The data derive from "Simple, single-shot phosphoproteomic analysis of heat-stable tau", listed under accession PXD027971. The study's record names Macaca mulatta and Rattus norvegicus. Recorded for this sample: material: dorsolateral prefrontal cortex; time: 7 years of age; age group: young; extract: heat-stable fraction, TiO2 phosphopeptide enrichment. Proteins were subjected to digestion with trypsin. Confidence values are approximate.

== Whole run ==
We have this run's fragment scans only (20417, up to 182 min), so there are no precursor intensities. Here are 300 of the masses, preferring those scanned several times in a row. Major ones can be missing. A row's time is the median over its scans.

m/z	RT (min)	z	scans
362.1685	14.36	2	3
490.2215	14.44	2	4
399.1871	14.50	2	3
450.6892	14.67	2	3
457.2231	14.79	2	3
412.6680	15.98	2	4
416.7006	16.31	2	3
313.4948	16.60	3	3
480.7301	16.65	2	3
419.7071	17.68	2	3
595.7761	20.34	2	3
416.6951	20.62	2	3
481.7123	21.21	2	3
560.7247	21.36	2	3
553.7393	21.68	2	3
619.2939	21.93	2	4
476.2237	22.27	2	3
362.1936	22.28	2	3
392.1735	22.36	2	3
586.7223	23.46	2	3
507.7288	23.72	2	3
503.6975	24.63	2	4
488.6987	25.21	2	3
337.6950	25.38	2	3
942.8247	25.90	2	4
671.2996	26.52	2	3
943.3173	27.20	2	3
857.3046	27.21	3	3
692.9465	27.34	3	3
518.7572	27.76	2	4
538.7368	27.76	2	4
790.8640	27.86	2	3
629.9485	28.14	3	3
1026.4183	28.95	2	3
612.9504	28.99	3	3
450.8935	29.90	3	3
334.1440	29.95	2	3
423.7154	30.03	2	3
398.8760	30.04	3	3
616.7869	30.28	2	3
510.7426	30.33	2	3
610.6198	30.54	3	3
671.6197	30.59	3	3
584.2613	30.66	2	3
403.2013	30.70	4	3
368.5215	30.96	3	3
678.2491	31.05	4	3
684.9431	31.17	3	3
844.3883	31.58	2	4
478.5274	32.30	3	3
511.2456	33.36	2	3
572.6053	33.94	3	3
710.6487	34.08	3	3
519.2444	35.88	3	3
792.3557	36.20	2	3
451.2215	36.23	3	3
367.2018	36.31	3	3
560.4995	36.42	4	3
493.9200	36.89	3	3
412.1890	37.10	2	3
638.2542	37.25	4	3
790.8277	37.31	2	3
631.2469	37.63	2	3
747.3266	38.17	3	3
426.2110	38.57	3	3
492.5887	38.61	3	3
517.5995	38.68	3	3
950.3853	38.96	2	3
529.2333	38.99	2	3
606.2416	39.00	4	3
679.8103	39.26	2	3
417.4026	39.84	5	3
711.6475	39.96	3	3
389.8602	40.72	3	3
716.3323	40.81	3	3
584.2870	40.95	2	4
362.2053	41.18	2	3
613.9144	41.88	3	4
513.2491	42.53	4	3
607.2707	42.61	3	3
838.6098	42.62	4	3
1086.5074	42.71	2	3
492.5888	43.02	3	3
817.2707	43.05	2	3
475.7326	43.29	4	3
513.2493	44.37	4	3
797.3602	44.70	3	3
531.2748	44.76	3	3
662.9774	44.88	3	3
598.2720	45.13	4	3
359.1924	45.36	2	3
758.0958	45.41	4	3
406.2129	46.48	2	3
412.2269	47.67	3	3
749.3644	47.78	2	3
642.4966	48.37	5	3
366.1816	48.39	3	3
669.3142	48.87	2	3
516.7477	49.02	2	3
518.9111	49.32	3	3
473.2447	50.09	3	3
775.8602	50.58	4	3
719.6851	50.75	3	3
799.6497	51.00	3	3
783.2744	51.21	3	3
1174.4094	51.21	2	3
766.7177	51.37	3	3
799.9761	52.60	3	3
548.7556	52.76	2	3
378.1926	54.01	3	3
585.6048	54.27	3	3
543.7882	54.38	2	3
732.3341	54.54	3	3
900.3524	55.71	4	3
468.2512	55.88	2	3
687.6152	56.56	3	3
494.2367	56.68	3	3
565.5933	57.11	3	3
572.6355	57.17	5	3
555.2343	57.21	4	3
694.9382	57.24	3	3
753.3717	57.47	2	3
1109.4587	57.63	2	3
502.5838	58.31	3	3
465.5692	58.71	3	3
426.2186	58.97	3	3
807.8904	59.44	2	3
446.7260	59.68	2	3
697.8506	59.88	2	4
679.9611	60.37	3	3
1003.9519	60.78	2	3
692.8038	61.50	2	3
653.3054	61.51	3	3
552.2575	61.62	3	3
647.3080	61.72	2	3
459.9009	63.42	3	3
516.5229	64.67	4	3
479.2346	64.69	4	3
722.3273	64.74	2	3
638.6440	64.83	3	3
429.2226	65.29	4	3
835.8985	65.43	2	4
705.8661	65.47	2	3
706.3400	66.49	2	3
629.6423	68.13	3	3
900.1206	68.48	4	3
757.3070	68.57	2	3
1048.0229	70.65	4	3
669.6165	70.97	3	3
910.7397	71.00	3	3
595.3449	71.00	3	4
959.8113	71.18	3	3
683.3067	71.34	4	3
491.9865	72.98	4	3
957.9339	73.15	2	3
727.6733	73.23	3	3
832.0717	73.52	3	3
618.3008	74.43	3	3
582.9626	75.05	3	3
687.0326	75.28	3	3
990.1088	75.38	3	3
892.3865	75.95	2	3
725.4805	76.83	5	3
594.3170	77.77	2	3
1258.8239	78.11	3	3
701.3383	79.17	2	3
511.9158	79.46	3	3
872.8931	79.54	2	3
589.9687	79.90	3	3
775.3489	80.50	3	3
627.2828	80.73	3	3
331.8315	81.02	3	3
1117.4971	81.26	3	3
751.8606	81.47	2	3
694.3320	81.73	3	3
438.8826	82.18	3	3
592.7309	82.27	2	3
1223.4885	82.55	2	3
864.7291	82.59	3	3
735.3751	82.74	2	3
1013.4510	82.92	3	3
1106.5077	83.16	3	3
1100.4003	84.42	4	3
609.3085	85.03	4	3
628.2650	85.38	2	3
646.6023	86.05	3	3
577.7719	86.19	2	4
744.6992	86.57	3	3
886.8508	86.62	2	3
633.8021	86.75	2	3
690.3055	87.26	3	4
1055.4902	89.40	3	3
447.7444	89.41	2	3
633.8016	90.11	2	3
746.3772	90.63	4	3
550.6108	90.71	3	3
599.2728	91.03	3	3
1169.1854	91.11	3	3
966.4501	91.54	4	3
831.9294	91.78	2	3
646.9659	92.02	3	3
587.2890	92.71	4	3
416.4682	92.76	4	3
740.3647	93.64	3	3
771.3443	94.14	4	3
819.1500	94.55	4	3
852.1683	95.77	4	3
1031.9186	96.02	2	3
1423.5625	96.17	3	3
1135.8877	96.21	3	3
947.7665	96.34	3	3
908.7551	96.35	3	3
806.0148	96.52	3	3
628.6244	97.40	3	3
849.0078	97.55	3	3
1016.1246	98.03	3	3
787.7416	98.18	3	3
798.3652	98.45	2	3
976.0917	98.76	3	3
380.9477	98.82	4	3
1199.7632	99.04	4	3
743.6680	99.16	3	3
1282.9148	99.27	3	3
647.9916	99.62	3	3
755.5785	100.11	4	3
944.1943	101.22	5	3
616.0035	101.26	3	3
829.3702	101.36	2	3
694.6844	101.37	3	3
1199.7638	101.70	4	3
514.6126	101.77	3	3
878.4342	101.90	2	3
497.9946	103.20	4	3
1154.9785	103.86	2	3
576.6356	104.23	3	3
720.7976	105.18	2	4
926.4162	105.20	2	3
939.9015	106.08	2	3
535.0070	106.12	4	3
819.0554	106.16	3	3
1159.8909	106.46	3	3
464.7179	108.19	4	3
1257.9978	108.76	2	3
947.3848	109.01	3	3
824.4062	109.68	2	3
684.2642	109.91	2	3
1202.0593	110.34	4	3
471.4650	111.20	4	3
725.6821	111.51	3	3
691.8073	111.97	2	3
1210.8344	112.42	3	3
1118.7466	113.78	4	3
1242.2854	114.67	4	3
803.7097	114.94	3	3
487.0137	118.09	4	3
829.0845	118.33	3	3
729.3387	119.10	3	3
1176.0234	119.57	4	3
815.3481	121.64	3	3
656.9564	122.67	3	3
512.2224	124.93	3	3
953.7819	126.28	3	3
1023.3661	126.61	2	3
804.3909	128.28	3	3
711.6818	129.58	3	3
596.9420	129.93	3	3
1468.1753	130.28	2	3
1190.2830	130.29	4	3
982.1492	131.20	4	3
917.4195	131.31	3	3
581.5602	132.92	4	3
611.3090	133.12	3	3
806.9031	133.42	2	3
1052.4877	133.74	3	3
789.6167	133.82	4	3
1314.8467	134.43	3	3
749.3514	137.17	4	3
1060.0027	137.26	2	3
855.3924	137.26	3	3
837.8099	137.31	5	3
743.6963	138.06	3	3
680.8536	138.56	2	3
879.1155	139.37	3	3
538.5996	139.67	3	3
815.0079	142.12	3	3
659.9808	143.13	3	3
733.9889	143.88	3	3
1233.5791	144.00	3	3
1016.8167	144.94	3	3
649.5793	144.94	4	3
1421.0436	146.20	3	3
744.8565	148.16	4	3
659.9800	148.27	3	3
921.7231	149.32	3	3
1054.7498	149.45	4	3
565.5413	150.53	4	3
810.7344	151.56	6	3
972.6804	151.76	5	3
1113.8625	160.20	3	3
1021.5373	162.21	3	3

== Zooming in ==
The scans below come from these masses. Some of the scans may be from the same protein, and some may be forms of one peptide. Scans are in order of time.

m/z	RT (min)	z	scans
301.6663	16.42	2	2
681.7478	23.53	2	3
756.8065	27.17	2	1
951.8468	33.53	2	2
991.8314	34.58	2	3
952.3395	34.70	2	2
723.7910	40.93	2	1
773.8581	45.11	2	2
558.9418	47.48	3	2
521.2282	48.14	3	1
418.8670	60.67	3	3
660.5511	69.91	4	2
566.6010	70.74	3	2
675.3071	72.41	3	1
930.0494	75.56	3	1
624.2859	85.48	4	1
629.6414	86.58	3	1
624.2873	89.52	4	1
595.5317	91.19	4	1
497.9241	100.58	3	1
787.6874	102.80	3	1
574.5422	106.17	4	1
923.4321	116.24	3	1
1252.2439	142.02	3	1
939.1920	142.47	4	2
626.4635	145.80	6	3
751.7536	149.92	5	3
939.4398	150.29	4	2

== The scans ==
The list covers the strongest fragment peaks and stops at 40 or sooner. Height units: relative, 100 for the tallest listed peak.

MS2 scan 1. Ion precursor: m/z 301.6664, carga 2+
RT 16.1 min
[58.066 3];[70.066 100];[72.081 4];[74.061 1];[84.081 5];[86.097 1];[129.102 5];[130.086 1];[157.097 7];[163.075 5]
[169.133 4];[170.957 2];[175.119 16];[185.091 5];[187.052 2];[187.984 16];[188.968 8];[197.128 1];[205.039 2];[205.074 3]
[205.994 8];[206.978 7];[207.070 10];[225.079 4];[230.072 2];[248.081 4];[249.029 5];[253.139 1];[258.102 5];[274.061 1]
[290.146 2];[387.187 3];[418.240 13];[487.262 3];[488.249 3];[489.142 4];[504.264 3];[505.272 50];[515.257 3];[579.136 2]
Peak annotations: -
ID: unidentified

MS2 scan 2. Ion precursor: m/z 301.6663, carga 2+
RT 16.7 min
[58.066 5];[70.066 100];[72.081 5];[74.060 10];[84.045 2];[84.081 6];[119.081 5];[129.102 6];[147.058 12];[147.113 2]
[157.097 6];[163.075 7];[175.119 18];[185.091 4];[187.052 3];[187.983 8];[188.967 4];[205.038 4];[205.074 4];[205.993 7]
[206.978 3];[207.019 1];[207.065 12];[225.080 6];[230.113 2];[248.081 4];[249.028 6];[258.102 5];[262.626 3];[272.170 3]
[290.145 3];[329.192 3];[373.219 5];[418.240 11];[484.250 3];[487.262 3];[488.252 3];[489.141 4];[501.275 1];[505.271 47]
Peak annotations: -
ID: unassigned

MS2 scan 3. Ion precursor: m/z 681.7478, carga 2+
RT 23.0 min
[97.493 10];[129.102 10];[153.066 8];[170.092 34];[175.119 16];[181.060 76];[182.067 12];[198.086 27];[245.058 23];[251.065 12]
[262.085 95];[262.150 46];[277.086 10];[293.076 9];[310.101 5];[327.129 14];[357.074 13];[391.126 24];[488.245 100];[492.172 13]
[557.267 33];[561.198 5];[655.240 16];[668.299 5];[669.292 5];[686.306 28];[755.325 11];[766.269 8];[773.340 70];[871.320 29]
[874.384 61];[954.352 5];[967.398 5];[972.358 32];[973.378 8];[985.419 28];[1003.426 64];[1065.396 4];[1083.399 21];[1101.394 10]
Peak annotations: {"175.12": "y1+ +R", "262.15": "y2+ +S", "488.25": "y4+ +PE", "655.24": "y5+ +S[Phospho]", "871.32": "y7+ +SE", "972.36": "y8+ +T", "1101.39": "y9+ +E", "262.09": "b2+ +NM[Oxidation]", "391.13": "b3+ +E", "492.17": "b4+ +T", "557.27": "y5-H3PO4+", "686.31": "y6-H3PO4+", "766.27": "y6-H2O+", "773.34": "y7-H3PO4+", "874.38": "y8-H3PO4+", "954.35": "y8-H2O+", "1003.43": "y9-H3PO4+", "1083.40": "y9-H2O+", "198.09": "b2-CH4SO+", "245.06": "b2-NH3+", "327.13": "b3-CH4SO+", "561.20": "b5-H2O+", "277.09": "internal-M[Oxidation]E"}
ID: NM[Oxidation]ETSES[Phospho]PESR (confidence 0.99)
From: BTB/POZ domain-containing protein 8 (C1H1orf146, A0A5F8A6B3)

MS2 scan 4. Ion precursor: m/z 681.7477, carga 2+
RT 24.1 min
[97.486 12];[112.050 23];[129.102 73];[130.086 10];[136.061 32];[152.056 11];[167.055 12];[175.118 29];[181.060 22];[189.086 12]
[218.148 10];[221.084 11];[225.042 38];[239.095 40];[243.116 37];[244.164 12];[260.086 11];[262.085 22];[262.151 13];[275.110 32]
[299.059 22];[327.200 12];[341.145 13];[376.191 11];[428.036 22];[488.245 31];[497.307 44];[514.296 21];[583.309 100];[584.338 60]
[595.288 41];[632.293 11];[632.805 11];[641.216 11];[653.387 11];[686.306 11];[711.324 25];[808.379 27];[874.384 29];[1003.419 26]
Same precursor as scan 3. Recurring here: scan 3's b2+, y1+, y2+ and y4+.
Peak annotations: {"175.12": "y1+ +R", "262.15": "y2+ +S", "488.25": "y4+ +PE", "262.09": "b2+ +NM[Oxidation]", "686.31": "y6-H3PO4+", "874.38": "y8-H3PO4+", "1003.42": "y9-H3PO4+"}
ID: NM[Oxidation]ETSES[Phospho]PESR (confidence 0.55); or NM[Oxidation]ET[Phospho]SESPESR (confidence 0.20); or NM[Oxidation]ETS[Phospho]ESPESR (confidence 0.20)
From: BTB/POZ domain-containing protein 8 (C1H1orf146, A0A5F8A6B3)

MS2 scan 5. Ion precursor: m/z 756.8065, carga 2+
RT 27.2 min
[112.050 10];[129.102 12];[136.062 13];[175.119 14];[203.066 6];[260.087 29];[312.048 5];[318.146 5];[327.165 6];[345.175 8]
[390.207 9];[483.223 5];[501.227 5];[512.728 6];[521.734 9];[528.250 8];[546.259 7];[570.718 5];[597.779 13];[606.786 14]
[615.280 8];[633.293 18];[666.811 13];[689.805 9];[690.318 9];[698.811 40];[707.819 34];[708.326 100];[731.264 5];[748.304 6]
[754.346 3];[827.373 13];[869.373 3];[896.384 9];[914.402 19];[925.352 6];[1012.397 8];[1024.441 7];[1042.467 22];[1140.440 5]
Peak annotations: {"175.12": "y1+ +R", "390.21": "y3+ +TN", "731.26": "y6+ +SSS[Phospho]", "925.35": "y8+ +GH", "1140.44": "y11+ +GAS", "570.72": "y11++", "203.07": "b2+ +SD", "260.09": "b3+ +G", "501.23": "b6+ +LGA", "869.37": "b10+", "546.26": "y5-H3PO4+", "633.29": "y6-H3PO4+", "827.37": "y8-H3PO4+", "914.40": "y9-H3PO4+", "1042.47": "y11-H3PO4+", "521.73": "y11-H3PO4++", "606.79": "y13-H3PO4++", "483.22": "b6-H2O+", "707.82": "precursor-H3PO4++"}
ID: SDGLGASGHSSS[Phospho]TNR (confidence 0.65); or SDGLGASGHSS[Phospho]STNR (confidence 0.30)
From: BTB/POZ domain-containing protein 8 (C1H1orf146, A0A5F8A6B3)

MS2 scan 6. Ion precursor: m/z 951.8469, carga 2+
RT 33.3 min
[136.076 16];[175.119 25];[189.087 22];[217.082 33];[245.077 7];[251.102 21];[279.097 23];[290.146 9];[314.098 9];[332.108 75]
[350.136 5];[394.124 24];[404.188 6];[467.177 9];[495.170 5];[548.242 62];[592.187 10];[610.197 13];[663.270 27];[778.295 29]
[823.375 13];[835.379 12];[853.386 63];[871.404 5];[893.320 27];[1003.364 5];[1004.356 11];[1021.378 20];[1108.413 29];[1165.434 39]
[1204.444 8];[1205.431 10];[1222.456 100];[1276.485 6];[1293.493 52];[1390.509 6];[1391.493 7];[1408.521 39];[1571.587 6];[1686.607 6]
Peak annotations: {"175.12": "y1+ +R", "290.15": "y2+ +D", "404.19": "y3+ +N", "548.24": "y5+ +GS", "663.27": "y6+ +D", "778.30": "y7+ +D", "893.32": "y8+ +D", "1021.38": "y9+ +Q", "1108.41": "y10+ +S", "1165.43": "y11+ +G", "1222.46": "y12+ +G", "1293.49": "y13+ +A", "1408.52": "y14+ +D", "1571.59": "y15+ +Y", "1686.61": "y16+ +D", "217.08": "b2+ +SE", "332.11": "b3+ +D", "495.17": "b4+ +Y", "610.20": "b5+ +D", "1003.36": "y9-H2O+", "1004.36": "y9-NH3+", "1204.44": "y12-H2O+", "1205.43": "y12-NH3+", "1390.51": "y14-H2O+", "1391.49": "y14-NH3+", "314.10": "b3-H2O+", "592.19": "b5-H2O+", "189.09": "a2+", "467.18": "a4+", "245.08": "internal-ED", "251.10": "internal-DY-CO", "279.10": "internal-DY", "350.14": "internal-YDA", "394.12": "internal-DYD", "136.08": "immonium Y"}
ID: SEDYDAGGSQDDDGSNDR (confidence 0.99)
From: BTB/POZ domain-containing protein 8 (C1H1orf146, A0A5F8A6B3)

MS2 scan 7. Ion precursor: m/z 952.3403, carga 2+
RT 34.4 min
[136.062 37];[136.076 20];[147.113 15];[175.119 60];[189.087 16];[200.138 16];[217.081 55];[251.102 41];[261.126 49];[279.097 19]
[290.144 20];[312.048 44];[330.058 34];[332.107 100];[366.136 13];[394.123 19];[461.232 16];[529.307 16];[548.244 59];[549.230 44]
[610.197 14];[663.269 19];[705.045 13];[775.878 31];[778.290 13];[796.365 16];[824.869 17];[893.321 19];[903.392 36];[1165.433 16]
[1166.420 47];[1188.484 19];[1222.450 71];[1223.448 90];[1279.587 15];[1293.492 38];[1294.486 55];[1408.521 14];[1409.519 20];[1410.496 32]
Peak annotations: {"175.12": "y1+ +R", "290.14": "y2+ +D", "548.24": "y5+ +GSN", "663.27": "y6+ +D", "778.29": "y7+ +D", "893.32": "y8+ +D", "1165.43": "y11+ +GSQ", "1222.45": "y12+ +G", "1293.49": "y13+ +A", "1408.52": "y14+ +D", "217.08": "b2+ +SE", "332.11": "b3+ +D", "610.20": "b5+ +YD", "189.09": "a2+", "251.10": "internal-DY-CO", "279.10": "internal-DY", "394.12": "internal-DYD", "136.08": "immonium Y", "1223.45": "y12+ iso1", "1294.49": "y13+ iso1", "1409.52": "y14+ iso1"}
ID: SEDYDAGGSQDDDGSNDR selected as M+1 (confidence 0.85)
From: BTB/POZ domain-containing protein 8 (C1H1orf146, A0A5F8A6B3)

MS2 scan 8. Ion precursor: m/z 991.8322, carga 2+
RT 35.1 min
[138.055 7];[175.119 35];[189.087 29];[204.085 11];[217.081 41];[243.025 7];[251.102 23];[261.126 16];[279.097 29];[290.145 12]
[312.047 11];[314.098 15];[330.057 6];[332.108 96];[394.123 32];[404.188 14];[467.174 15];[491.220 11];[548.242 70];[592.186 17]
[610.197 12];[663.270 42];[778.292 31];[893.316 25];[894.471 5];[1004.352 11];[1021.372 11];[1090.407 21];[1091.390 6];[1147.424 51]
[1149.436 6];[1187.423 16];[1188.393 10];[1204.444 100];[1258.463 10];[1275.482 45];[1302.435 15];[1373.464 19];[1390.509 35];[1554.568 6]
Compared with scan 6, the neutral mass is about 79.97 Da heavier. Shared peaks include that scan's y1+, y2+, y3+, y5+, y6+, y7+, y8+ and y9+. Moved by the same mass: scan 6's y12+ to 1302.44, y13+ to 1373.46.
Peak annotations: {"175.12": "y1+ +R", "290.15": "y2+ +D", "404.19": "y3+ +N", "491.22": "y4+ +S", "548.24": "y5+ +G", "663.27": "y6+ +D", "778.29": "y7+ +D", "893.32": "y8+ +D", "1021.37": "y9+ +Q", "1302.44": "y12+ +GGS[Phospho]", "1373.46": "y13+ +A", "217.08": "b2+ +SE", "332.11": "b3+ +D", "610.20": "b5+ +YD", "1004.35": "y9-NH3+", "1090.41": "y10-H3PO4+", "1147.42": "y11-H3PO4+", "1204.44": "y12-H3PO4+", "1275.48": "y13-H3PO4+", "1390.51": "y14-H3PO4+", "314.10": "b3-H2O+", "592.19": "b5-H2O+", "189.09": "a2+", "251.10": "internal-DY-CO", "279.10": "internal-DY", "394.12": "internal-DYD"}
ID: SEDYDAGGS[Phospho]QDDDGSNDR (confidence 0.99)
From: BTB/POZ domain-containing protein 8 (C1H1orf146, A0A5F8A6B3)

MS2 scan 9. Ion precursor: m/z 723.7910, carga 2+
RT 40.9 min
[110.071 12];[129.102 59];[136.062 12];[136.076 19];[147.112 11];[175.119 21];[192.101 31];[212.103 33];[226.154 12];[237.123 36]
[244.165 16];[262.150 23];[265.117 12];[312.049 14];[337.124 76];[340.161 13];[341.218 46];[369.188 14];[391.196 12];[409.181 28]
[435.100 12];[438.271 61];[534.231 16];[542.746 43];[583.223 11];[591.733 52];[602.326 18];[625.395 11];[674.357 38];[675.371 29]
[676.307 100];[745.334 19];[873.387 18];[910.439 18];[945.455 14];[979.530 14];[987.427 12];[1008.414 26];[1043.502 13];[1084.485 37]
Peak annotations: {"175.12": "y1+ +R", "262.15": "y2+ +S", "391.20": "y3+ +E", "676.31": "y6+ +PGM", "591.73": "y10++", "265.12": "b2+ +YT", "745.33": "y7-H3PO4+", "873.39": "y8-H3PO4+", "987.43": "y9-H3PO4+", "1084.49": "y10-H3PO4+", "542.75": "y10-H3PO4++", "583.22": "y10-NH3++", "237.12": "a2+", "340.16": "internal-PNQ", "136.08": "immonium Y"}
ID: YTPNQS[Phospho]PGMESR (confidence 0.99)
From: G protein-regulated inducer of neurite outgrowth 1 (GPRIN1, H9FPJ5)

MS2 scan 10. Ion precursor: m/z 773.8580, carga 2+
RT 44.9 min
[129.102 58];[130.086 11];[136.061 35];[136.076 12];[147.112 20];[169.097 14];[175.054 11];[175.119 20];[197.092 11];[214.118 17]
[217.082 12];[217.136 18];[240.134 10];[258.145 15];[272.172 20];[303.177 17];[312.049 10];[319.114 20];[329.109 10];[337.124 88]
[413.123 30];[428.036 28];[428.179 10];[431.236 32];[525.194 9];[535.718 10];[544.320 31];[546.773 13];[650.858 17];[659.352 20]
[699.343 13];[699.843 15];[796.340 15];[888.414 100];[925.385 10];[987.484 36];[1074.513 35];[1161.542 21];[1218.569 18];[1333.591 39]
Peak annotations: {"175.12": "y1+ +R", "303.18": "y2+ +Q", "431.24": "y3+ +Q", "544.32": "y4+ +I", "659.35": "y5+ +D", "888.41": "y7+ +DN", "987.48": "y8+ +V", "1074.51": "y9+ +S", "1161.54": "y10+ +S", "1218.57": "y11+ +G", "1333.59": "y12+ +N[Deamidated]", "214.12": "b2+ +VN", "197.09": "b2-NH3+"}
ID: VNN[Deamidated]GSSVDNDIQQR (confidence 0.99)
From: BTB/POZ domain-containing protein 8 (C1H1orf146, A0A5F8A6B3)

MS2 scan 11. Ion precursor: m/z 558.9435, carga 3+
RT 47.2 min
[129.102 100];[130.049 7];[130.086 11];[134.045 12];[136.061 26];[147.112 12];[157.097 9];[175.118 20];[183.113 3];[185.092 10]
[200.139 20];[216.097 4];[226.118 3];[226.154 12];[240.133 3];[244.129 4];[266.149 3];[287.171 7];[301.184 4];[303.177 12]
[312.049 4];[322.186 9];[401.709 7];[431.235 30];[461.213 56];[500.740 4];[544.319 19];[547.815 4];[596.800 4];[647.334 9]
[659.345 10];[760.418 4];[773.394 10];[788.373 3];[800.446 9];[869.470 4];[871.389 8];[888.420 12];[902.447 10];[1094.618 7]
Peak annotations: {"175.12": "y1+ +R", "303.18": "y2+ +Q", "431.24": "y3+ +Q", "544.32": "y4+ +I", "659.35": "y5+ +D", "773.39": "y6+ +N", "888.42": "y7+ +D", "871.39": "y7-NH3+"}
ID: KVNNGSSVDNDIQQR selected as M+1 (confidence 0.60); or KVNN[Deamidated]GSSVDNDIQQR (confidence 0.30); or KVN[Deamidated]NGSSVDNDIQQR (confidence 0.05)
From: BTB/POZ domain-containing protein 8 (C1H1orf146, A0A5F8A6B3)

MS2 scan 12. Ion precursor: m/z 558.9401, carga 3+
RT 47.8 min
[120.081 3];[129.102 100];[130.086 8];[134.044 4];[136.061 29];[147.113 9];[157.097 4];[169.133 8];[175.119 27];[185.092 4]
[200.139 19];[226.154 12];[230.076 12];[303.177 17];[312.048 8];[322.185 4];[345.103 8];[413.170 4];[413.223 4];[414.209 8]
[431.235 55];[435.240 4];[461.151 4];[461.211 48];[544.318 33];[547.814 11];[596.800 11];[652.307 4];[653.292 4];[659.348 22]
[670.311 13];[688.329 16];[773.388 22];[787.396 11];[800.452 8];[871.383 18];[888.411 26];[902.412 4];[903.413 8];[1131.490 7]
Against scan 10, the neutral mass is about 128.10 Da heavier. Shared peaks include that scan's y1+, y2+, y3+, y4+, y5+ and y7+.
Peak annotations: {"175.12": "y1+ +R", "303.18": "y2+ +Q", "431.24": "y3+ +Q", "544.32": "y4+ +I", "659.35": "y5+ +D", "773.39": "y6+ +N", "888.41": "y7+ +D", "688.33": "b7+", "787.40": "b8+ +V", "902.41": "b9+ +D", "1131.49": "b11+ +ND", "413.22": "y3-H2O+", "414.21": "y3-NH3+", "871.38": "y7-NH3+", "670.31": "b7-H2O+", "230.08": "internal-NN[Deamidated]", "345.10": "internal-DND"}
ID: KVNN[Deamidated]GSSVDNDIQQR (confidence 0.80); or KVN[Deamidated]NGSSVDNDIQQR (confidence 0.15)
From: BTB/POZ domain-containing protein 8 (C1H1orf146, A0A5F8A6B3)

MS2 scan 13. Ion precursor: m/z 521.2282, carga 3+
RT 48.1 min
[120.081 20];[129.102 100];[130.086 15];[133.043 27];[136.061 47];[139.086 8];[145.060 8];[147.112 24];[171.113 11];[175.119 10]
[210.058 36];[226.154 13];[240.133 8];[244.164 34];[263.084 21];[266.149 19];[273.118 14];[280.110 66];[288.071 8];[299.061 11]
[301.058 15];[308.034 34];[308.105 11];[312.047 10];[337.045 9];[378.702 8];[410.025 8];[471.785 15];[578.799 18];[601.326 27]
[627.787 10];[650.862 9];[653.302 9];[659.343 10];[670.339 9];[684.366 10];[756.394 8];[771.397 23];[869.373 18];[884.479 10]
Peak annotations: {"147.11": "y1+ +K", "244.16": "y2+ +P", "653.30": "y5+ +KNS[Phospho]", "869.37": "y7+ +SE", "627.79": "y11++", "308.11": "b2+ +C[Carbamidomethyl]F", "129.10": "y1-H2O+", "130.09": "y1-NH3+", "226.15": "y2-H2O+", "684.37": "y6-H3PO4+", "771.40": "y7-H3PO4+", "884.48": "y8-H3PO4+", "578.80": "y11-H3PO4++", "133.04": "a1+", "280.11": "a2+", "273.12": "internal-SGQ", "120.08": "immonium F"}
ID: C[Carbamidomethyl]FSGQLSEKNS[Phospho]PK (confidence 0.98)
From: BTB/POZ domain-containing protein 8 (C1H1orf146, A0A5F8A6B3)

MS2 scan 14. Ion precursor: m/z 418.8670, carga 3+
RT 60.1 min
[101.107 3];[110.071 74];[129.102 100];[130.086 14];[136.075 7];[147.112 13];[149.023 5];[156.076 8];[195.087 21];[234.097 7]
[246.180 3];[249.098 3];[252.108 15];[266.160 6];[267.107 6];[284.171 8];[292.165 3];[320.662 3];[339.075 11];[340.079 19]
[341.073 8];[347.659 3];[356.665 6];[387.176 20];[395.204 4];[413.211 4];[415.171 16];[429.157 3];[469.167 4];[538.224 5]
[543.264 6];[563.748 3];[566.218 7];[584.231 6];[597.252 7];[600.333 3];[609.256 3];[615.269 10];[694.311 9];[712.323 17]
Peak annotations: {"147.11": "y1+ +K", "284.17": "y2+ +H", "413.21": "y3+ +E", "615.27": "y5+ +SD", "712.32": "y6+ +P", "356.67": "y6++", "195.09": "b2+ +HG", "252.11": "b3+ +G", "415.17": "b4+ +Y", "543.26": "b5+ +K", "320.66": "b6++ +P", "129.10": "y1-H2O+", "130.09": "y1-NH3+", "266.16": "y2-H2O+", "395.20": "y3-H2O+", "694.31": "y6-H2O+", "347.66": "y6-H2O++", "234.10": "b3-H2O+", "387.18": "a4+", "249.10": "internal-EH-H2O", "267.11": "internal-EH", "292.17": "internal-YK", "429.16": "internal-PSDE", "469.17": "internal-SDEH", "566.22": "internal-PSDEH", "101.11": "immonium K", "110.07": "immonium H", "136.08": "immonium Y"}
ID: HGGYKPSDEHK (confidence 0.99)
From: Creatine kinase B-type (CKB, A0A1D5RHN0)

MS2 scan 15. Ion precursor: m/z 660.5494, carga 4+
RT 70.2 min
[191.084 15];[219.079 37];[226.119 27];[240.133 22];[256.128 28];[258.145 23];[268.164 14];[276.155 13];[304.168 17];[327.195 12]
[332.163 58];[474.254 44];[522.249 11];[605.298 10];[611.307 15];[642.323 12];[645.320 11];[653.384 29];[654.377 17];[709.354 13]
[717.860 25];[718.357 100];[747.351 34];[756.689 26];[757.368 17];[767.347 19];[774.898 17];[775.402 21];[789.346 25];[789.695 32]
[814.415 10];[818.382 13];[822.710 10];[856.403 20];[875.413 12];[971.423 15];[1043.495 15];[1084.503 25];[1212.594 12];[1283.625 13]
Peak annotations: {"276.16": "y2+ +EK", "474.25": "y4+ +PT", "605.30": "y5+ +M", "856.40": "y7+ +HN", "971.42": "y8+ +D", "1084.50": "y9+ +L", "1212.59": "y10+ +K", "1283.63": "y11+ +A", "642.32": "y11++", "258.15": "y2-H2O+", "256.13": "b3-H3PO4+"}
ID: SS[Phospho]VSSRQSDENVAKLDHNMPTEK (confidence 0.25); or SSVSSRQS[Phospho]DENVAKLDHNMPTEK (confidence 0.20); or S[Phospho]SVSSRQSDENVAKLDHNMPTEK (confidence 0.20); or SSVSS[Phospho]RQSDENVAKLDHNMPTEK (confidence 0.10)
From: BTB/POZ domain-containing protein 8 (C1H1orf146, A0A5F8A6B3), if the peptide is right

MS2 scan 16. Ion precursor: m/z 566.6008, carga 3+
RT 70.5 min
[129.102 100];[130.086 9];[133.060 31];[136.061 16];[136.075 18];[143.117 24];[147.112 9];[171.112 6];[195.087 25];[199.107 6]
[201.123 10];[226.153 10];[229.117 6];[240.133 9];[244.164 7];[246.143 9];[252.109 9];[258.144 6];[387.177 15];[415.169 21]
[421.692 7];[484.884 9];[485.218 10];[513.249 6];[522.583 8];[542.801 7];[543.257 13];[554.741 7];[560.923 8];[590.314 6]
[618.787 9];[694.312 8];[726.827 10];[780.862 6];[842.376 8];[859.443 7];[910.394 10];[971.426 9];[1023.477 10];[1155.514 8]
Against scan 14, the neutral mass is about 443.20 Da heavier. The peaks in common include scan 14's b2+, b3+ and b4+. Moved by the same mass: scan 14's y1+ to 590.31 (y5+ here), y6+ to 1155.51 (y10+ here).
Peak annotations: {"133.06": "y1+ +N", "246.14": "y2+ +L", "590.31": "y5+ +KTD", "1155.51": "y10+", "780.86": "y14++", "195.09": "b2+ +HG", "252.11": "b3+ +G", "415.17": "b4+ +Y", "842.38": "b8+", "421.69": "b8++", "971.43": "b9+ +E", "554.74": "b10++ +H", "618.79": "b11++ +K", "726.83": "b13++ +TD", "229.12": "y2-NH3+", "387.18": "a4+", "560.92": "precursor-NH3+++", "226.15": "internal-KP", "694.31": "internal-PSDEHK", "136.08": "immonium Y"}
ID: HGGYKPSDEHKTDLN (confidence 0.99)
From: Creatine kinase B-type (CKB, A0A1D5RHN0)

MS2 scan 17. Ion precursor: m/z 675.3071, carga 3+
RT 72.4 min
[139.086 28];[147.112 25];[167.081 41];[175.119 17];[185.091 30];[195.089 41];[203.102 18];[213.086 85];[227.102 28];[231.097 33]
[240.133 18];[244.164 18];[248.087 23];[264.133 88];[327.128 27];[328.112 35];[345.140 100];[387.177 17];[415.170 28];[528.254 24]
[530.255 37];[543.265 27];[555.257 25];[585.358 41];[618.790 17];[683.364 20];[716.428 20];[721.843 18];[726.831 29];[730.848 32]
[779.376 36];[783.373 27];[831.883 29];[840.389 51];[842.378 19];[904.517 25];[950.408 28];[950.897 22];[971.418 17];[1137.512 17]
Compared with scan 16, the neutral mass is about 326.12 Da heavier. The peaks in common include scan 16's b2+, b4+, b8+, b9+, b11++ and b13++.
Peak annotations: {"248.09": "y2+ +DN", "345.14": "y3+ +P", "195.09": "b2+ +HG", "415.17": "b4+ +GY", "543.27": "b5+ +K", "842.38": "b8+ +PSD", "971.42": "b9+ +E", "618.79": "b11++ +HK", "726.83": "b13++ +TD", "783.37": "b14++ +L", "840.39": "b15++ +N", "327.13": "y3-H2O+", "328.11": "y3-NH3+", "831.88": "b15-NH3++", "387.18": "a4+"}
ID: HGGYKPSDEHKTDLNPDN (confidence 0.99)
From: Creatine kinase B-type (CKB, A0A1D5RHN0)

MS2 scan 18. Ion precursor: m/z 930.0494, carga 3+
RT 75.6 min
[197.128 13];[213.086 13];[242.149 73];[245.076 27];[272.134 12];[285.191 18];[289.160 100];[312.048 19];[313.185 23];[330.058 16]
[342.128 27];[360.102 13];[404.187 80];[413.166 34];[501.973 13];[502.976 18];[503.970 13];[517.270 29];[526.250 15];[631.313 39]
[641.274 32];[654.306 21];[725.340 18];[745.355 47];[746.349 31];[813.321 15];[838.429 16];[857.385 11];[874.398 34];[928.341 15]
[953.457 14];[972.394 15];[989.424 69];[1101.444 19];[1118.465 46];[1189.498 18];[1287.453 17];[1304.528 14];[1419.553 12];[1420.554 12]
Peak annotations: {"289.16": "y2+ +NR", "404.19": "y3+ +D", "517.27": "y4+ +I", "631.31": "y5+ +N", "745.36": "y6+ +N", "874.40": "y7+ +E", "989.42": "y8+ +D", "1118.47": "y9+ +E", "1189.50": "y10+ +A", "1304.53": "y11+ +D", "1419.55": "y12+ +D", "242.15": "b3+ +VAA", "313.19": "b4+ +A", "654.31": "b7+ +PDE", "725.34": "b8+ +A", "838.43": "b9+ +L", "953.46": "b10+ +D", "272.13": "y2-NH3+", "972.39": "y8-NH3+", "1101.44": "y9-NH3+", "285.19": "a4+", "213.09": "internal-PD", "245.08": "internal-DE", "342.13": "internal-PDE", "360.10": "internal-DDE", "413.17": "internal-APDE", "526.25": "internal-PDEAL", "641.27": "internal-PDEALD", "1420.55": "y12+ iso1"}
ID: VAAAPDEALDGDDEDDAEDENNIDNR (confidence 0.99)
From: GON7 subunit of KEOPS complex (GON7, G7MZ17)

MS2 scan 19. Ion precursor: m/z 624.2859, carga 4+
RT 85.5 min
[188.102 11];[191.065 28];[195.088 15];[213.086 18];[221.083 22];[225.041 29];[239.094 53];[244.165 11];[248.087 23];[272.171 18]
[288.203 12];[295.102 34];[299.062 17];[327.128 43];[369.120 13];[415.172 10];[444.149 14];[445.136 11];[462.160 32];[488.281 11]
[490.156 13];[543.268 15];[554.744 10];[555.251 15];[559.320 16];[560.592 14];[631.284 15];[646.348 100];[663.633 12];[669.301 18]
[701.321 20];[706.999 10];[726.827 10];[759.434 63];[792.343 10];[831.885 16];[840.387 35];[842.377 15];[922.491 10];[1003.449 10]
Against scan 17, this peptide measures about 470.22 Da heavier. The peaks in common include that scan's b2+, b4+, b5+, b8+, b13++ and b15++.
Peak annotations: {"191.07": "y2+ +GD", "248.09": "y3+ +G", "195.09": "b2+ +HG", "415.17": "b4+ +GY", "543.27": "b5+ +K", "842.38": "b8+ +PSD", "554.74": "b10++ +EH", "726.83": "b13++ +KTD", "840.39": "b15++ +LN", "560.59": "b15+++", "631.28": "b17+++ +PD", "1003.45": "b18++ +N", "669.30": "b18+++", "707.00": "b19+++ +L", "831.89": "b15-NH3++", "327.13": "internal-NPD"}
ID: HGGYKPSDEHKTDLNPDNLQGGD (confidence 0.99)
From: Creatine kinase B-type (CKB, A0A1D5RHN0)

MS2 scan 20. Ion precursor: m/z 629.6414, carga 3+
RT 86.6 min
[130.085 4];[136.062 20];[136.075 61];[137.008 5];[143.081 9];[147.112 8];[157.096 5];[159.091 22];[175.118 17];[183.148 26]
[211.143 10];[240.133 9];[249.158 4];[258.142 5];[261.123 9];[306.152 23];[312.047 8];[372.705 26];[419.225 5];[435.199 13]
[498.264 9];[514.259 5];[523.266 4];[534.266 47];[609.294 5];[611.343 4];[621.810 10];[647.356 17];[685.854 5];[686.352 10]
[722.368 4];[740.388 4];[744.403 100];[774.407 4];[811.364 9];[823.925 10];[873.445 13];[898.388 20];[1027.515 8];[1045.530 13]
Peak annotations: {"175.12": "y1+ +R", "435.20": "y3+ +EM", "534.27": "y4+ +V", "647.36": "y5+ +I", "744.40": "y6+ +P", "372.71": "y6++", "873.45": "y7+ +E", "143.08": "b2+ +AA", "419.23": "b4+ +YL", "621.81": "y11-H3PO4++", "685.85": "y12-H3PO4++", "823.93": "y14-H3PO4++", "1045.53": "b10-H3PO4+", "523.27": "b10-H3PO4++", "183.15": "internal-PI-CO", "211.14": "internal-PI", "240.13": "internal-KE-H2O", "258.14": "internal-KE", "136.08": "immonium Y"}
ID: AAYLKDGS[Phospho]KEPIVEMR (confidence 0.99)
From: Neural cell adhesion molecule 2 (NCAM2, A0A5F7ZYZ2)

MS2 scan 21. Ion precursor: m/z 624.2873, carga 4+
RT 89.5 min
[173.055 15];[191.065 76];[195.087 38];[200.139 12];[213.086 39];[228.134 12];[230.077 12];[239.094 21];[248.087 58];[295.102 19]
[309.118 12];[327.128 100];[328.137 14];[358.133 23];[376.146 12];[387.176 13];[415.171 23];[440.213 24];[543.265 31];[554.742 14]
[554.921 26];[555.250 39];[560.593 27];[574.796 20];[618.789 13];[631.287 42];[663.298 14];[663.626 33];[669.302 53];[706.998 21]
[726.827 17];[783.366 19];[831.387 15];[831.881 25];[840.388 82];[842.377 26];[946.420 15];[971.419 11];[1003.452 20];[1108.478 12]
Same precursor as scan 19, but 4 min later. Shared peaks include that scan's b13++, b15++, b15+++, b17+++, b18++, b19+++, y2+ and y3+.
Peak annotations: {"191.07": "y2+ +GD", "248.09": "y3+ +G", "376.15": "y4+ +Q", "195.09": "b2+ +HG", "415.17": "b4+ +GY", "543.27": "b5+ +K", "842.38": "b8+ +PSD", "971.42": "b9+ +E", "1108.48": "b10+ +H", "554.74": "b10++", "618.79": "b11++ +K", "726.83": "b13++ +TD", "783.37": "b14++ +L", "840.39": "b15++ +N", "560.59": "b15+++", "946.42": "b17++ +PD", "631.29": "b17+++", "1003.45": "b18++ +N", "707.00": "b19+++ +L", "173.06": "y2-H2O+", "230.08": "y3-H2O+", "358.13": "y4-H2O+", "831.39": "b15-H2O++", "831.88": "b15-NH3++", "387.18": "a4+", "200.14": "internal-LN-CO", "213.09": "internal-PD", "228.13": "internal-LN", "327.13": "internal-NPD", "440.21": "internal-DLNP"}
ID: HGGYKPSDEHKTDLNPDNLQGGD (confidence 0.99)
From: Creatine kinase B-type (CKB, A0A1D5RHN0)

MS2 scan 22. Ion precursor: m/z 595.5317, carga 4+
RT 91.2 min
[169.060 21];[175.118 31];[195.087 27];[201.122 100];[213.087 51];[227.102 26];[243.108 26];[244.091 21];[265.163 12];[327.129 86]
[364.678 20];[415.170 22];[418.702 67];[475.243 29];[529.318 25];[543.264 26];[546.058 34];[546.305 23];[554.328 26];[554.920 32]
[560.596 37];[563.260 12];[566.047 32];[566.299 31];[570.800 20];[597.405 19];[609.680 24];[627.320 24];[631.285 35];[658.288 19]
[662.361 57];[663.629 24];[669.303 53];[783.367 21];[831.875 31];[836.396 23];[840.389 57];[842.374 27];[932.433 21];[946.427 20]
Against scan 19, the neutral mass is about 115.02 Da lighter. Shared peaks include scan 19's b2+, b4+, b5+, b8+, b15++, b15+++ and b17+++.
Peak annotations: {"195.09": "b2+ +HG", "415.17": "b4+ +GY", "543.26": "b5+ +K", "842.37": "b8+ +PSD", "783.37": "b14++", "840.39": "b15++ +N", "560.60": "b15+++", "946.43": "b17++ +PD", "631.29": "b17+++", "243.11": "y3-H2O+", "244.09": "y3-NH3+", "831.88": "b15-NH3++", "327.13": "internal-NPD"}
ID: HGGYKPSDEHKTDLNPDNLQGG (confidence 0.90)
From: Creatine kinase B-type (CKB, A0A1D5RHN0)

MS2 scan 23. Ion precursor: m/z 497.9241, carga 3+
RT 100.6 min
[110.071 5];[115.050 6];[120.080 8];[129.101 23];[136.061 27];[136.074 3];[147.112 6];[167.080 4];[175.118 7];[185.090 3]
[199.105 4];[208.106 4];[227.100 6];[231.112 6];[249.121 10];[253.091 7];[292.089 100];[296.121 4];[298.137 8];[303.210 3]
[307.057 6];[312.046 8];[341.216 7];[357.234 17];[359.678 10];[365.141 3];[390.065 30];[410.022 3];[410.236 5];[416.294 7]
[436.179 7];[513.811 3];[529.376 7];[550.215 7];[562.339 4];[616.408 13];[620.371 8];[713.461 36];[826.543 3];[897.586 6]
Peak annotations: {"175.12": "y1+ +R", "303.21": "y2+ +K", "416.29": "y3+ +L", "529.38": "y4+ +L", "616.41": "y5+ +S", "713.46": "y6+ +P", "357.23": "y6++", "826.54": "y7+ +L", "897.59": "y8+ +A", "513.81": "y9++ +E", "562.34": "y10++ +P", "115.05": "b2+ +GG", "298.14": "internal-PEA"}
ID: GGSS[Phospho]PEALPSLLKR (confidence 0.75); or GGS[Phospho]SPEALPSLLKR (confidence 0.20)
From: Microtubule actin crosslinking factor 1 (MACF1, A0A5F7ZRN9)

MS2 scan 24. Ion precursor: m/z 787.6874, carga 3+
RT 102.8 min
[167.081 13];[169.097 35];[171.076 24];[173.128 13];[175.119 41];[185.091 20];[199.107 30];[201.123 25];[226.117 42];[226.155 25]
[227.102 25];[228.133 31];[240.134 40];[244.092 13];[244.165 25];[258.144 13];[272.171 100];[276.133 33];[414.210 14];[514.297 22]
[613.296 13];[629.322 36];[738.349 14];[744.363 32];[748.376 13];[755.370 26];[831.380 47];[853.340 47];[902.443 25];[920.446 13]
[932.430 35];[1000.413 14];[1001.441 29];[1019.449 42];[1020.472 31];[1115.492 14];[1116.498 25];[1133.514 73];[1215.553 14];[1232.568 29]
Peak annotations: {"175.12": "y1+ +R", "272.17": "y2+ +P", "514.30": "y4+ +EI", "629.32": "y5+ +D", "744.36": "y6+ +D", "831.38": "y7+ +S", "932.43": "y8+ +T", "1019.45": "y9+ +S", "1133.51": "y10+ +N", "1232.57": "y11+ +V", "853.34": "b7+", "1000.41": "b8+ +F", "1001.44": "y9-H2O+", "1115.49": "y10-H2O+", "1215.55": "y11-NH3+", "240.13": "b2-NH3+", "755.37": "b7-H3PO4+", "902.44": "b8-H3PO4+", "228.13": "internal-QV", "276.13": "internal-FQ", "1116.50": "y10-H2O+ iso1"}
ID: KQSS[Phospho]NDLFQVNSTSDDEIPR selected as M+1 (confidence 0.60); or KQS[Phospho]SNDLFQVNSTSDDEIPR selected as M+1 (confidence 0.40)
From: BTB/POZ domain-containing protein 8 (C1H1orf146, A0A5F8A6B3)

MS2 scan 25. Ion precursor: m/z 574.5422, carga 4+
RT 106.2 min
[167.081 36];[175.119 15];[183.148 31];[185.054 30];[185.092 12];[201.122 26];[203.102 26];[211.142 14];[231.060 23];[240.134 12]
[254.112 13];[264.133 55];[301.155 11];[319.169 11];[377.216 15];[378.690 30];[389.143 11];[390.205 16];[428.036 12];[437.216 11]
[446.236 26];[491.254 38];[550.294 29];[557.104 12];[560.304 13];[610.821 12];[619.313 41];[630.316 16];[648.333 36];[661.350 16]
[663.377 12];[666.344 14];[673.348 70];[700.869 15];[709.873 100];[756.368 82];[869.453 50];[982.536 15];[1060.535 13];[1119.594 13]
Peak annotations: {"175.12": "y1+ +R", "319.17": "y3+ +GS", "390.21": "y4+ +A", "491.25": "y5+ +T", "619.31": "y6+ +Q", "756.37": "y7+ +H", "378.69": "y7++", "869.45": "y8+ +I", "982.54": "y9+ +L", "1119.59": "y10+ +H", "560.30": "y10++", "610.82": "y11++ +T", "661.35": "y12++ +T", "709.87": "y13++ +P", "203.10": "b2+ +TT", "301.16": "y6-H2O++", "700.87": "y13-H2O++", "185.09": "b2-H2O+", "666.34": "b7-H3PO4+", "183.15": "internal-PL-CO", "201.12": "internal-LS", "211.14": "internal-PL", "550.29": "internal-PTTHL", "663.38": "internal-PTTHLI"}
ID: TTS[Phospho]PPLSIPTTHLIHQTAGSR (confidence 0.60); or TTSPPLS[Phospho]IPTTHLIHQTAGSR (confidence 0.35)
From: Rho GTPase-activating protein 21 (ARHGAP21, A0A1D5RL14)

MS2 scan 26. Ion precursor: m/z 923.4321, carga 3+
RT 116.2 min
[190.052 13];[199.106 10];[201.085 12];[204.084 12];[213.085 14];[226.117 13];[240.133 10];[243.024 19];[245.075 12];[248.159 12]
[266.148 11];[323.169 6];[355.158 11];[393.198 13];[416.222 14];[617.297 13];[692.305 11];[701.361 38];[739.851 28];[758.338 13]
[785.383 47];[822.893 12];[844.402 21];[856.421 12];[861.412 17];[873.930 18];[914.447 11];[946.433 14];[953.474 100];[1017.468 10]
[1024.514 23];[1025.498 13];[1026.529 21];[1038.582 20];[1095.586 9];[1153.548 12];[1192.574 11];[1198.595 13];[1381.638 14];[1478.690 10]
Peak annotations: {"416.22": "y4+", "617.30": "y6+ +SN", "785.38": "y8+ +PA", "393.20": "y8++", "856.42": "y9+ +A", "953.47": "y10+ +P", "1024.51": "y11+ +A", "1153.55": "y12+ +E", "1381.64": "y14+ +PM", "1478.69": "y15+ +P", "739.85": "y15++", "701.36": "b7+", "1026.53": "b10+ +PDL", "822.89": "y17-H3PO4++", "201.09": "internal-AE", "213.09": "internal-PD", "240.13": "internal-APA", "266.15": "internal-PAP"}
ID: AKAAEMVPDLPS[Phospho]PPMEAPAPASNPSGR (confidence 0.90)
From: TOM1-like protein 2 isoform 3 (TOM1L2, I0FPF0)

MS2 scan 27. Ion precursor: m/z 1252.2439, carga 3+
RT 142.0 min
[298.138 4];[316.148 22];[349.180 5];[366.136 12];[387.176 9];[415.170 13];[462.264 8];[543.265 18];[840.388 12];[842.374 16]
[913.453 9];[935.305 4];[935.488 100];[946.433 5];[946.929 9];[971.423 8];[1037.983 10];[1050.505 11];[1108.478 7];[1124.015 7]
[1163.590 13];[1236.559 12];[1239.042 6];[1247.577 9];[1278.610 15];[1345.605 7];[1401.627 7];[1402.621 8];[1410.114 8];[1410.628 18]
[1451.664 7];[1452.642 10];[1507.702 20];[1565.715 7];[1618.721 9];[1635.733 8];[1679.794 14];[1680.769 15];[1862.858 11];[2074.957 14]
Peak annotations: {"349.18": "y3+ +SSR", "462.26": "y4+ +L", "935.49": "y8+", "1050.51": "y9+ +D", "1163.59": "y10+ +L", "1278.61": "y11+ +D", "1507.70": "y14+ +GGD", "1635.73": "y15+ +Q", "1862.86": "y17+ +NL", "2074.96": "y19+ +PD", "1037.98": "y19++", "415.17": "b4+", "543.27": "b5+ +K", "842.37": "b8+ +PSD", "971.42": "b9+ +E", "1108.48": "b10+ +H", "1236.56": "b11+ +K", "1452.64": "b13+ +TD", "1565.72": "b14+ +L", "1679.79": "b15+ +N", "840.39": "b15++", "946.43": "b17++ +PD", "1124.02": "b20++ +NLQ", "1410.11": "b26++", "1618.72": "y15-NH3+", "1401.63": "b26-NH3++", "387.18": "a4+", "946.93": "b17++ iso1"}
ID: HGGYKPSDEHKTDLNPDNLQGGDDLDPNYVLSSR selected as M+1 (confidence 0.85)
From: Creatine kinase B-type (CKB, A0A1D5RHN0)

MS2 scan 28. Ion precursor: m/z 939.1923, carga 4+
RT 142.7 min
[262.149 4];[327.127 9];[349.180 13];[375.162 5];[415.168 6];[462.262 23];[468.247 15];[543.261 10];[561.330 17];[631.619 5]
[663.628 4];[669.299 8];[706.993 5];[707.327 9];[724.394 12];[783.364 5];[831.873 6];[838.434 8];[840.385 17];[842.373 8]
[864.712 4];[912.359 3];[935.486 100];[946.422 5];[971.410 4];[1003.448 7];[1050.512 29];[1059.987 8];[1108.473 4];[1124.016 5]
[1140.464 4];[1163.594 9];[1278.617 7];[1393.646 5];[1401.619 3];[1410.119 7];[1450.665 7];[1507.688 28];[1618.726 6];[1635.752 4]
Against scan 21, the neutral mass is about 1259.62 Da heavier. Recurring here: scan 21's b8+, b9+, b10+, b14++, b15++, b17++, b18++ and b19+++. Shifted by that mass: scan 21's y2+ to 1450.67 (y13+ here), y3+ to 1507.69 (y14+ here), y4+ to 1635.75 (y15+ here).
Peak annotations: {"262.15": "y2+ +SR", "349.18": "y3+ +S", "462.26": "y4+ +L", "561.33": "y5+ +V", "724.39": "y6+ +Y", "838.43": "y7+ +N", "935.49": "y8+ +P", "468.25": "y8++", "1050.51": "y9+ +D", "1163.59": "y10+ +L", "1278.62": "y11+ +D", "1393.65": "y12+ +D", "1450.67": "y13+ +G", "1507.69": "y14+ +G", "1635.75": "y15+ +Q", "415.17": "b4+", "543.26": "b5+ +K", "842.37": "b8+ +PSD", "971.41": "b9+ +E", "1108.47": "b10+ +H", "783.36": "b14++", "840.39": "b15++ +N", "946.42": "b17++ +PD", "1003.45": "b18++ +N", "669.30": "b18+++", "1059.99": "b19++ +L", "706.99": "b19+++", "1124.02": "b20++ +Q", "1410.12": "b26++", "1618.73": "y15-NH3+", "831.87": "b15-NH3++", "327.13": "internal-NPD", "375.16": "internal-PNY", "707.33": "b19+++ iso1"}
ID: HGGYKPSDEHKTDLNPDNLQGGDDLDPNYVLSSR (confidence 0.99)
From: Creatine kinase B-type (CKB, A0A1D5RHN0)

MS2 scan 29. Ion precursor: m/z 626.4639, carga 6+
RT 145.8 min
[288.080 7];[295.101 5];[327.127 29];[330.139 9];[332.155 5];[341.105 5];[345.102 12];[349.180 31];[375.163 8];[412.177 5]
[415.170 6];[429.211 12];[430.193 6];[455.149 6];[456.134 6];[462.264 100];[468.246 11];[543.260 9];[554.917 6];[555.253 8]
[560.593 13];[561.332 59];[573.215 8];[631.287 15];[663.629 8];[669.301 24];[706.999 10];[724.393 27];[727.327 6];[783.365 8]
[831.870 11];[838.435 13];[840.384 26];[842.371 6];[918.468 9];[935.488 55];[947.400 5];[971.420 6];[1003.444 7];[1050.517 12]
The same neutral mass as scan 28, in a different charge state, but 3 min later. Shared peaks include scan 28's y3+, y4+, y5+, y6+, y7+, y8+, y8++ and y9+.
Peak annotations: {"349.18": "y3+ +SSR", "462.26": "y4+ +L", "561.33": "y5+ +V", "724.39": "y6+ +Y", "838.44": "y7+ +N", "935.49": "y8+ +P", "468.25": "y8++", "1050.52": "y9+ +D", "415.17": "b4+", "543.26": "b5+ +K", "842.37": "b8+ +PSD", "971.42": "b9+ +E", "783.37": "b14++", "840.38": "b15++ +N", "560.59": "b15+++", "631.29": "b17+++ +PD", "1003.44": "b18++ +N", "669.30": "b18+++", "707.00": "b19+++ +L", "332.16": "y3-NH3+", "918.47": "y8-NH3+", "831.87": "b15-NH3++", "288.08": "internal-GDD", "327.13": "internal-NPD", "345.10": "internal-GGDD", "375.16": "internal-PNY"}
ID: HGGYKPSDEHKTDLNPDNLQGGDDLDPNYVLSSR (confidence 0.90)
From: Creatine kinase B-type (CKB, A0A1D5RHN0)

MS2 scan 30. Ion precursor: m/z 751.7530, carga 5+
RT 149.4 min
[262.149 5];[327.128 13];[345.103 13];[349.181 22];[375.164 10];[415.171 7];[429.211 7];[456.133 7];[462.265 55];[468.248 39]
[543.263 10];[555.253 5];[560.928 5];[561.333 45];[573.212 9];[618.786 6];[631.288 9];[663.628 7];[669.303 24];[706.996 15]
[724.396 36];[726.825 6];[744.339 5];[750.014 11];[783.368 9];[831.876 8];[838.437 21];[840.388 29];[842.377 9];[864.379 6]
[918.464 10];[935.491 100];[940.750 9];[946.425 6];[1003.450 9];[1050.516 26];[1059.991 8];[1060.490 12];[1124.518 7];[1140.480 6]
Peak annotations: {"262.15": "y2+ +SR", "349.18": "y3+ +S", "462.27": "y4+ +L", "561.33": "y5+ +V", "724.40": "y6+ +Y", "838.44": "y7+ +N", "935.49": "y8+ +P", "468.25": "y8++", "1050.52": "y9+ +D", "415.17": "b4+", "543.26": "b5+ +K", "842.38": "b8+ +PSD", "618.79": "b11++ +EHK", "726.83": "b13++ +TD", "783.37": "b14++ +L", "840.39": "b15++ +N", "946.43": "b17++ +PD", "631.29": "b17+++", "1003.45": "b18++ +N", "1059.99": "b19++ +L", "707.00": "b19+++", "864.38": "b24+++", "918.46": "y8-NH3+", "831.88": "b15-NH3++", "327.13": "internal-NPD", "345.10": "internal-GGDD", "375.16": "internal-PNY", "1060.49": "b19++ iso1"}
ID: HGGYKPSDEHKTDLNPDNLQGGDDLDPNYVLSSR selected as M+1 (confidence 0.80); or HGGYKPSDEHKTDLNPDNLQ[Deamidated]GGDDLDPNYVLSSR (confidence 0.10)
From: Creatine kinase B-type (CKB, A0A1D5RHN0)

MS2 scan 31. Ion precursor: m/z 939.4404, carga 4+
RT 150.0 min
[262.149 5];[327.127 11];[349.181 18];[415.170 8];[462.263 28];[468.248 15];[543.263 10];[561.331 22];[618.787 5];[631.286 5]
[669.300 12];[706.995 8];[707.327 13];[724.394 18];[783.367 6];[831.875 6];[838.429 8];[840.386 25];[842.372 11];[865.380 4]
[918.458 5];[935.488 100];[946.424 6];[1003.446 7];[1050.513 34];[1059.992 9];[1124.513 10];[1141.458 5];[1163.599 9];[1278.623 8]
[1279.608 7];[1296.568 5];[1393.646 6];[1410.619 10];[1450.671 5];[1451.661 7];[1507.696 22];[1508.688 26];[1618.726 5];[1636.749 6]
Peak annotations: {"262.15": "y2+ +SR", "349.18": "y3+ +S", "462.26": "y4+ +L", "561.33": "y5+ +V", "724.39": "y6+ +Y", "838.43": "y7+ +N", "935.49": "y8+ +P", "468.25": "y8++", "1050.51": "y9+ +D", "1163.60": "y10+ +L", "1278.62": "y11+ +D", "1393.65": "y12+ +D", "1450.67": "y13+ +G", "1507.70": "y14+ +G", "415.17": "b4+", "543.26": "b5+ +K", "842.37": "b8+ +PSD", "618.79": "b11++ +EHK", "783.37": "b14++ +TDL", "840.39": "b15++ +N", "946.42": "b17++ +PD", "631.29": "b17+++", "1003.45": "b18++ +N", "669.30": "b18+++", "1059.99": "b19++ +L", "707.00": "b19+++", "918.46": "y8-NH3+", "1618.73": "y15-NH3+", "831.88": "b15-NH3++", "327.13": "internal-NPD", "707.33": "b19+++ iso1", "1508.69": "y14+ iso1"}
ID: HGGYKPSDEHKTDLNPDNLQGGDDLDPNYVLSSR selected as M+1 (confidence 0.45); or HGGYKPSDEHKTDLNPDNLQ[Deamidated]GGDDLDPNYVLSSR (confidence 0.40)
From: Creatine kinase B-type (CKB, A0A1D5RHN0)

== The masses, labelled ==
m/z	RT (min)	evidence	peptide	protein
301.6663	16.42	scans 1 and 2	unlabelled	-
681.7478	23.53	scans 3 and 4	NM[Oxidation]ETSES[Phospho]PESR	C1H1orf146
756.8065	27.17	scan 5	SDGLGASGHSSS[Phospho]TNR (site uncertain)	C1H1orf146
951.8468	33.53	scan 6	SEDYDAGGSQDDDGSNDR	C1H1orf146
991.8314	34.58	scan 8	SEDYDAGGS[Phospho]QDDDGSNDR	C1H1orf146
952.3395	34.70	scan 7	SEDYDAGGSQDDDGSNDR selected as M+1	C1H1orf146
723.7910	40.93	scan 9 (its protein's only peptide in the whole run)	YTPNQS[Phospho]PGMESR	GPRIN1 (rests on one peptide)
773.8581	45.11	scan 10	VNN[Deamidated]GSSVDNDIQQR	C1H1orf146
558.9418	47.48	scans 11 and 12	KVNN[Deamidated]GSSVDNDIQQR (site uncertain)	C1H1orf146
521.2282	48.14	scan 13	C[Carbamidomethyl]FSGQLSEKNS[Phospho]PK	C1H1orf146
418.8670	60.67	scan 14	HGGYKPSDEHK	CKB
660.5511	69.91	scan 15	SS[Phospho]VSSRQSDENVAKLDHNMPTEK (only a guess)	C1H1orf146, if the peptide is right
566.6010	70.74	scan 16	HGGYKPSDEHKTDLN	CKB
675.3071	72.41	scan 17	HGGYKPSDEHKTDLNPDN	CKB
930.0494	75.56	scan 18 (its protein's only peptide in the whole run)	VAAAPDEALDGDDEDDAEDENNIDNR	GON7 (rests on one peptide)
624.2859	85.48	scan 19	HGGYKPSDEHKTDLNPDNLQGGD	CKB
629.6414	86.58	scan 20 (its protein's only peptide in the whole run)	AAYLKDGS[Phospho]KEPIVEMR	NCAM2 (rests on one peptide)
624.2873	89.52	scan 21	HGGYKPSDEHKTDLNPDNLQGGD	CKB
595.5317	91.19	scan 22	HGGYKPSDEHKTDLNPDNLQGG	CKB
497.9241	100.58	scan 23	GGSS[Phospho]PEALPSLLKR (site uncertain)	MACF1
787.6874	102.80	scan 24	KQSS[Phospho]NDLFQVNSTSDDEIPR selected as M+1 (site uncertain)	C1H1orf146
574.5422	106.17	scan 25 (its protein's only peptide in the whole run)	TTS[Phospho]PPLSIPTTHLIHQTAGSR (site uncertain)	ARHGAP21 (rests on one peptide)
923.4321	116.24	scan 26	AKAAEMVPDLPS[Phospho]PPMEAPAPASNPSGR	TOM1L2
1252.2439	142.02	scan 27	HGGYKPSDEHKTDLNPDNLQGGDDLDPNYVLSSR selected as M+1	CKB
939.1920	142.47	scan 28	HGGYKPSDEHKTDLNPDNLQGGDDLDPNYVLSSR	CKB
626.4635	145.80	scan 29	HGGYKPSDEHKTDLNPDNLQGGDDLDPNYVLSSR	CKB
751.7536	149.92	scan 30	HGGYKPSDEHKTDLNPDNLQGGDDLDPNYVLSSR selected as M+1 (uncertain)	CKB
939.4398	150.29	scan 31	HGGYKPSDEHKTDLNPDNLQGGDDLDPNYVLSSR selected as M+1 (uncertain)	CKB

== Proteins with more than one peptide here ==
- Scans 3, 4, 5, 6, 7, 8, 10, 11, 12, 13 and 24: 7 peptides of BTB/POZ domain-containing protein 8 (C1H1orf146, A0A5F8A6B3). These scans cover residues 751-765, 1372-1395, 1437-1454, 1496-1515 and 1726-1740 of its 1964 residues. Scan 15 may belong here too.
- Scans 14, 16, 17, 19, 21, 22, 27, 28, 29, 30 and 31: 6 peptides of Creatine kinase B-type (CKB, A0A1D5RHN0). These scans cover residues 109-142 of its 393 residues.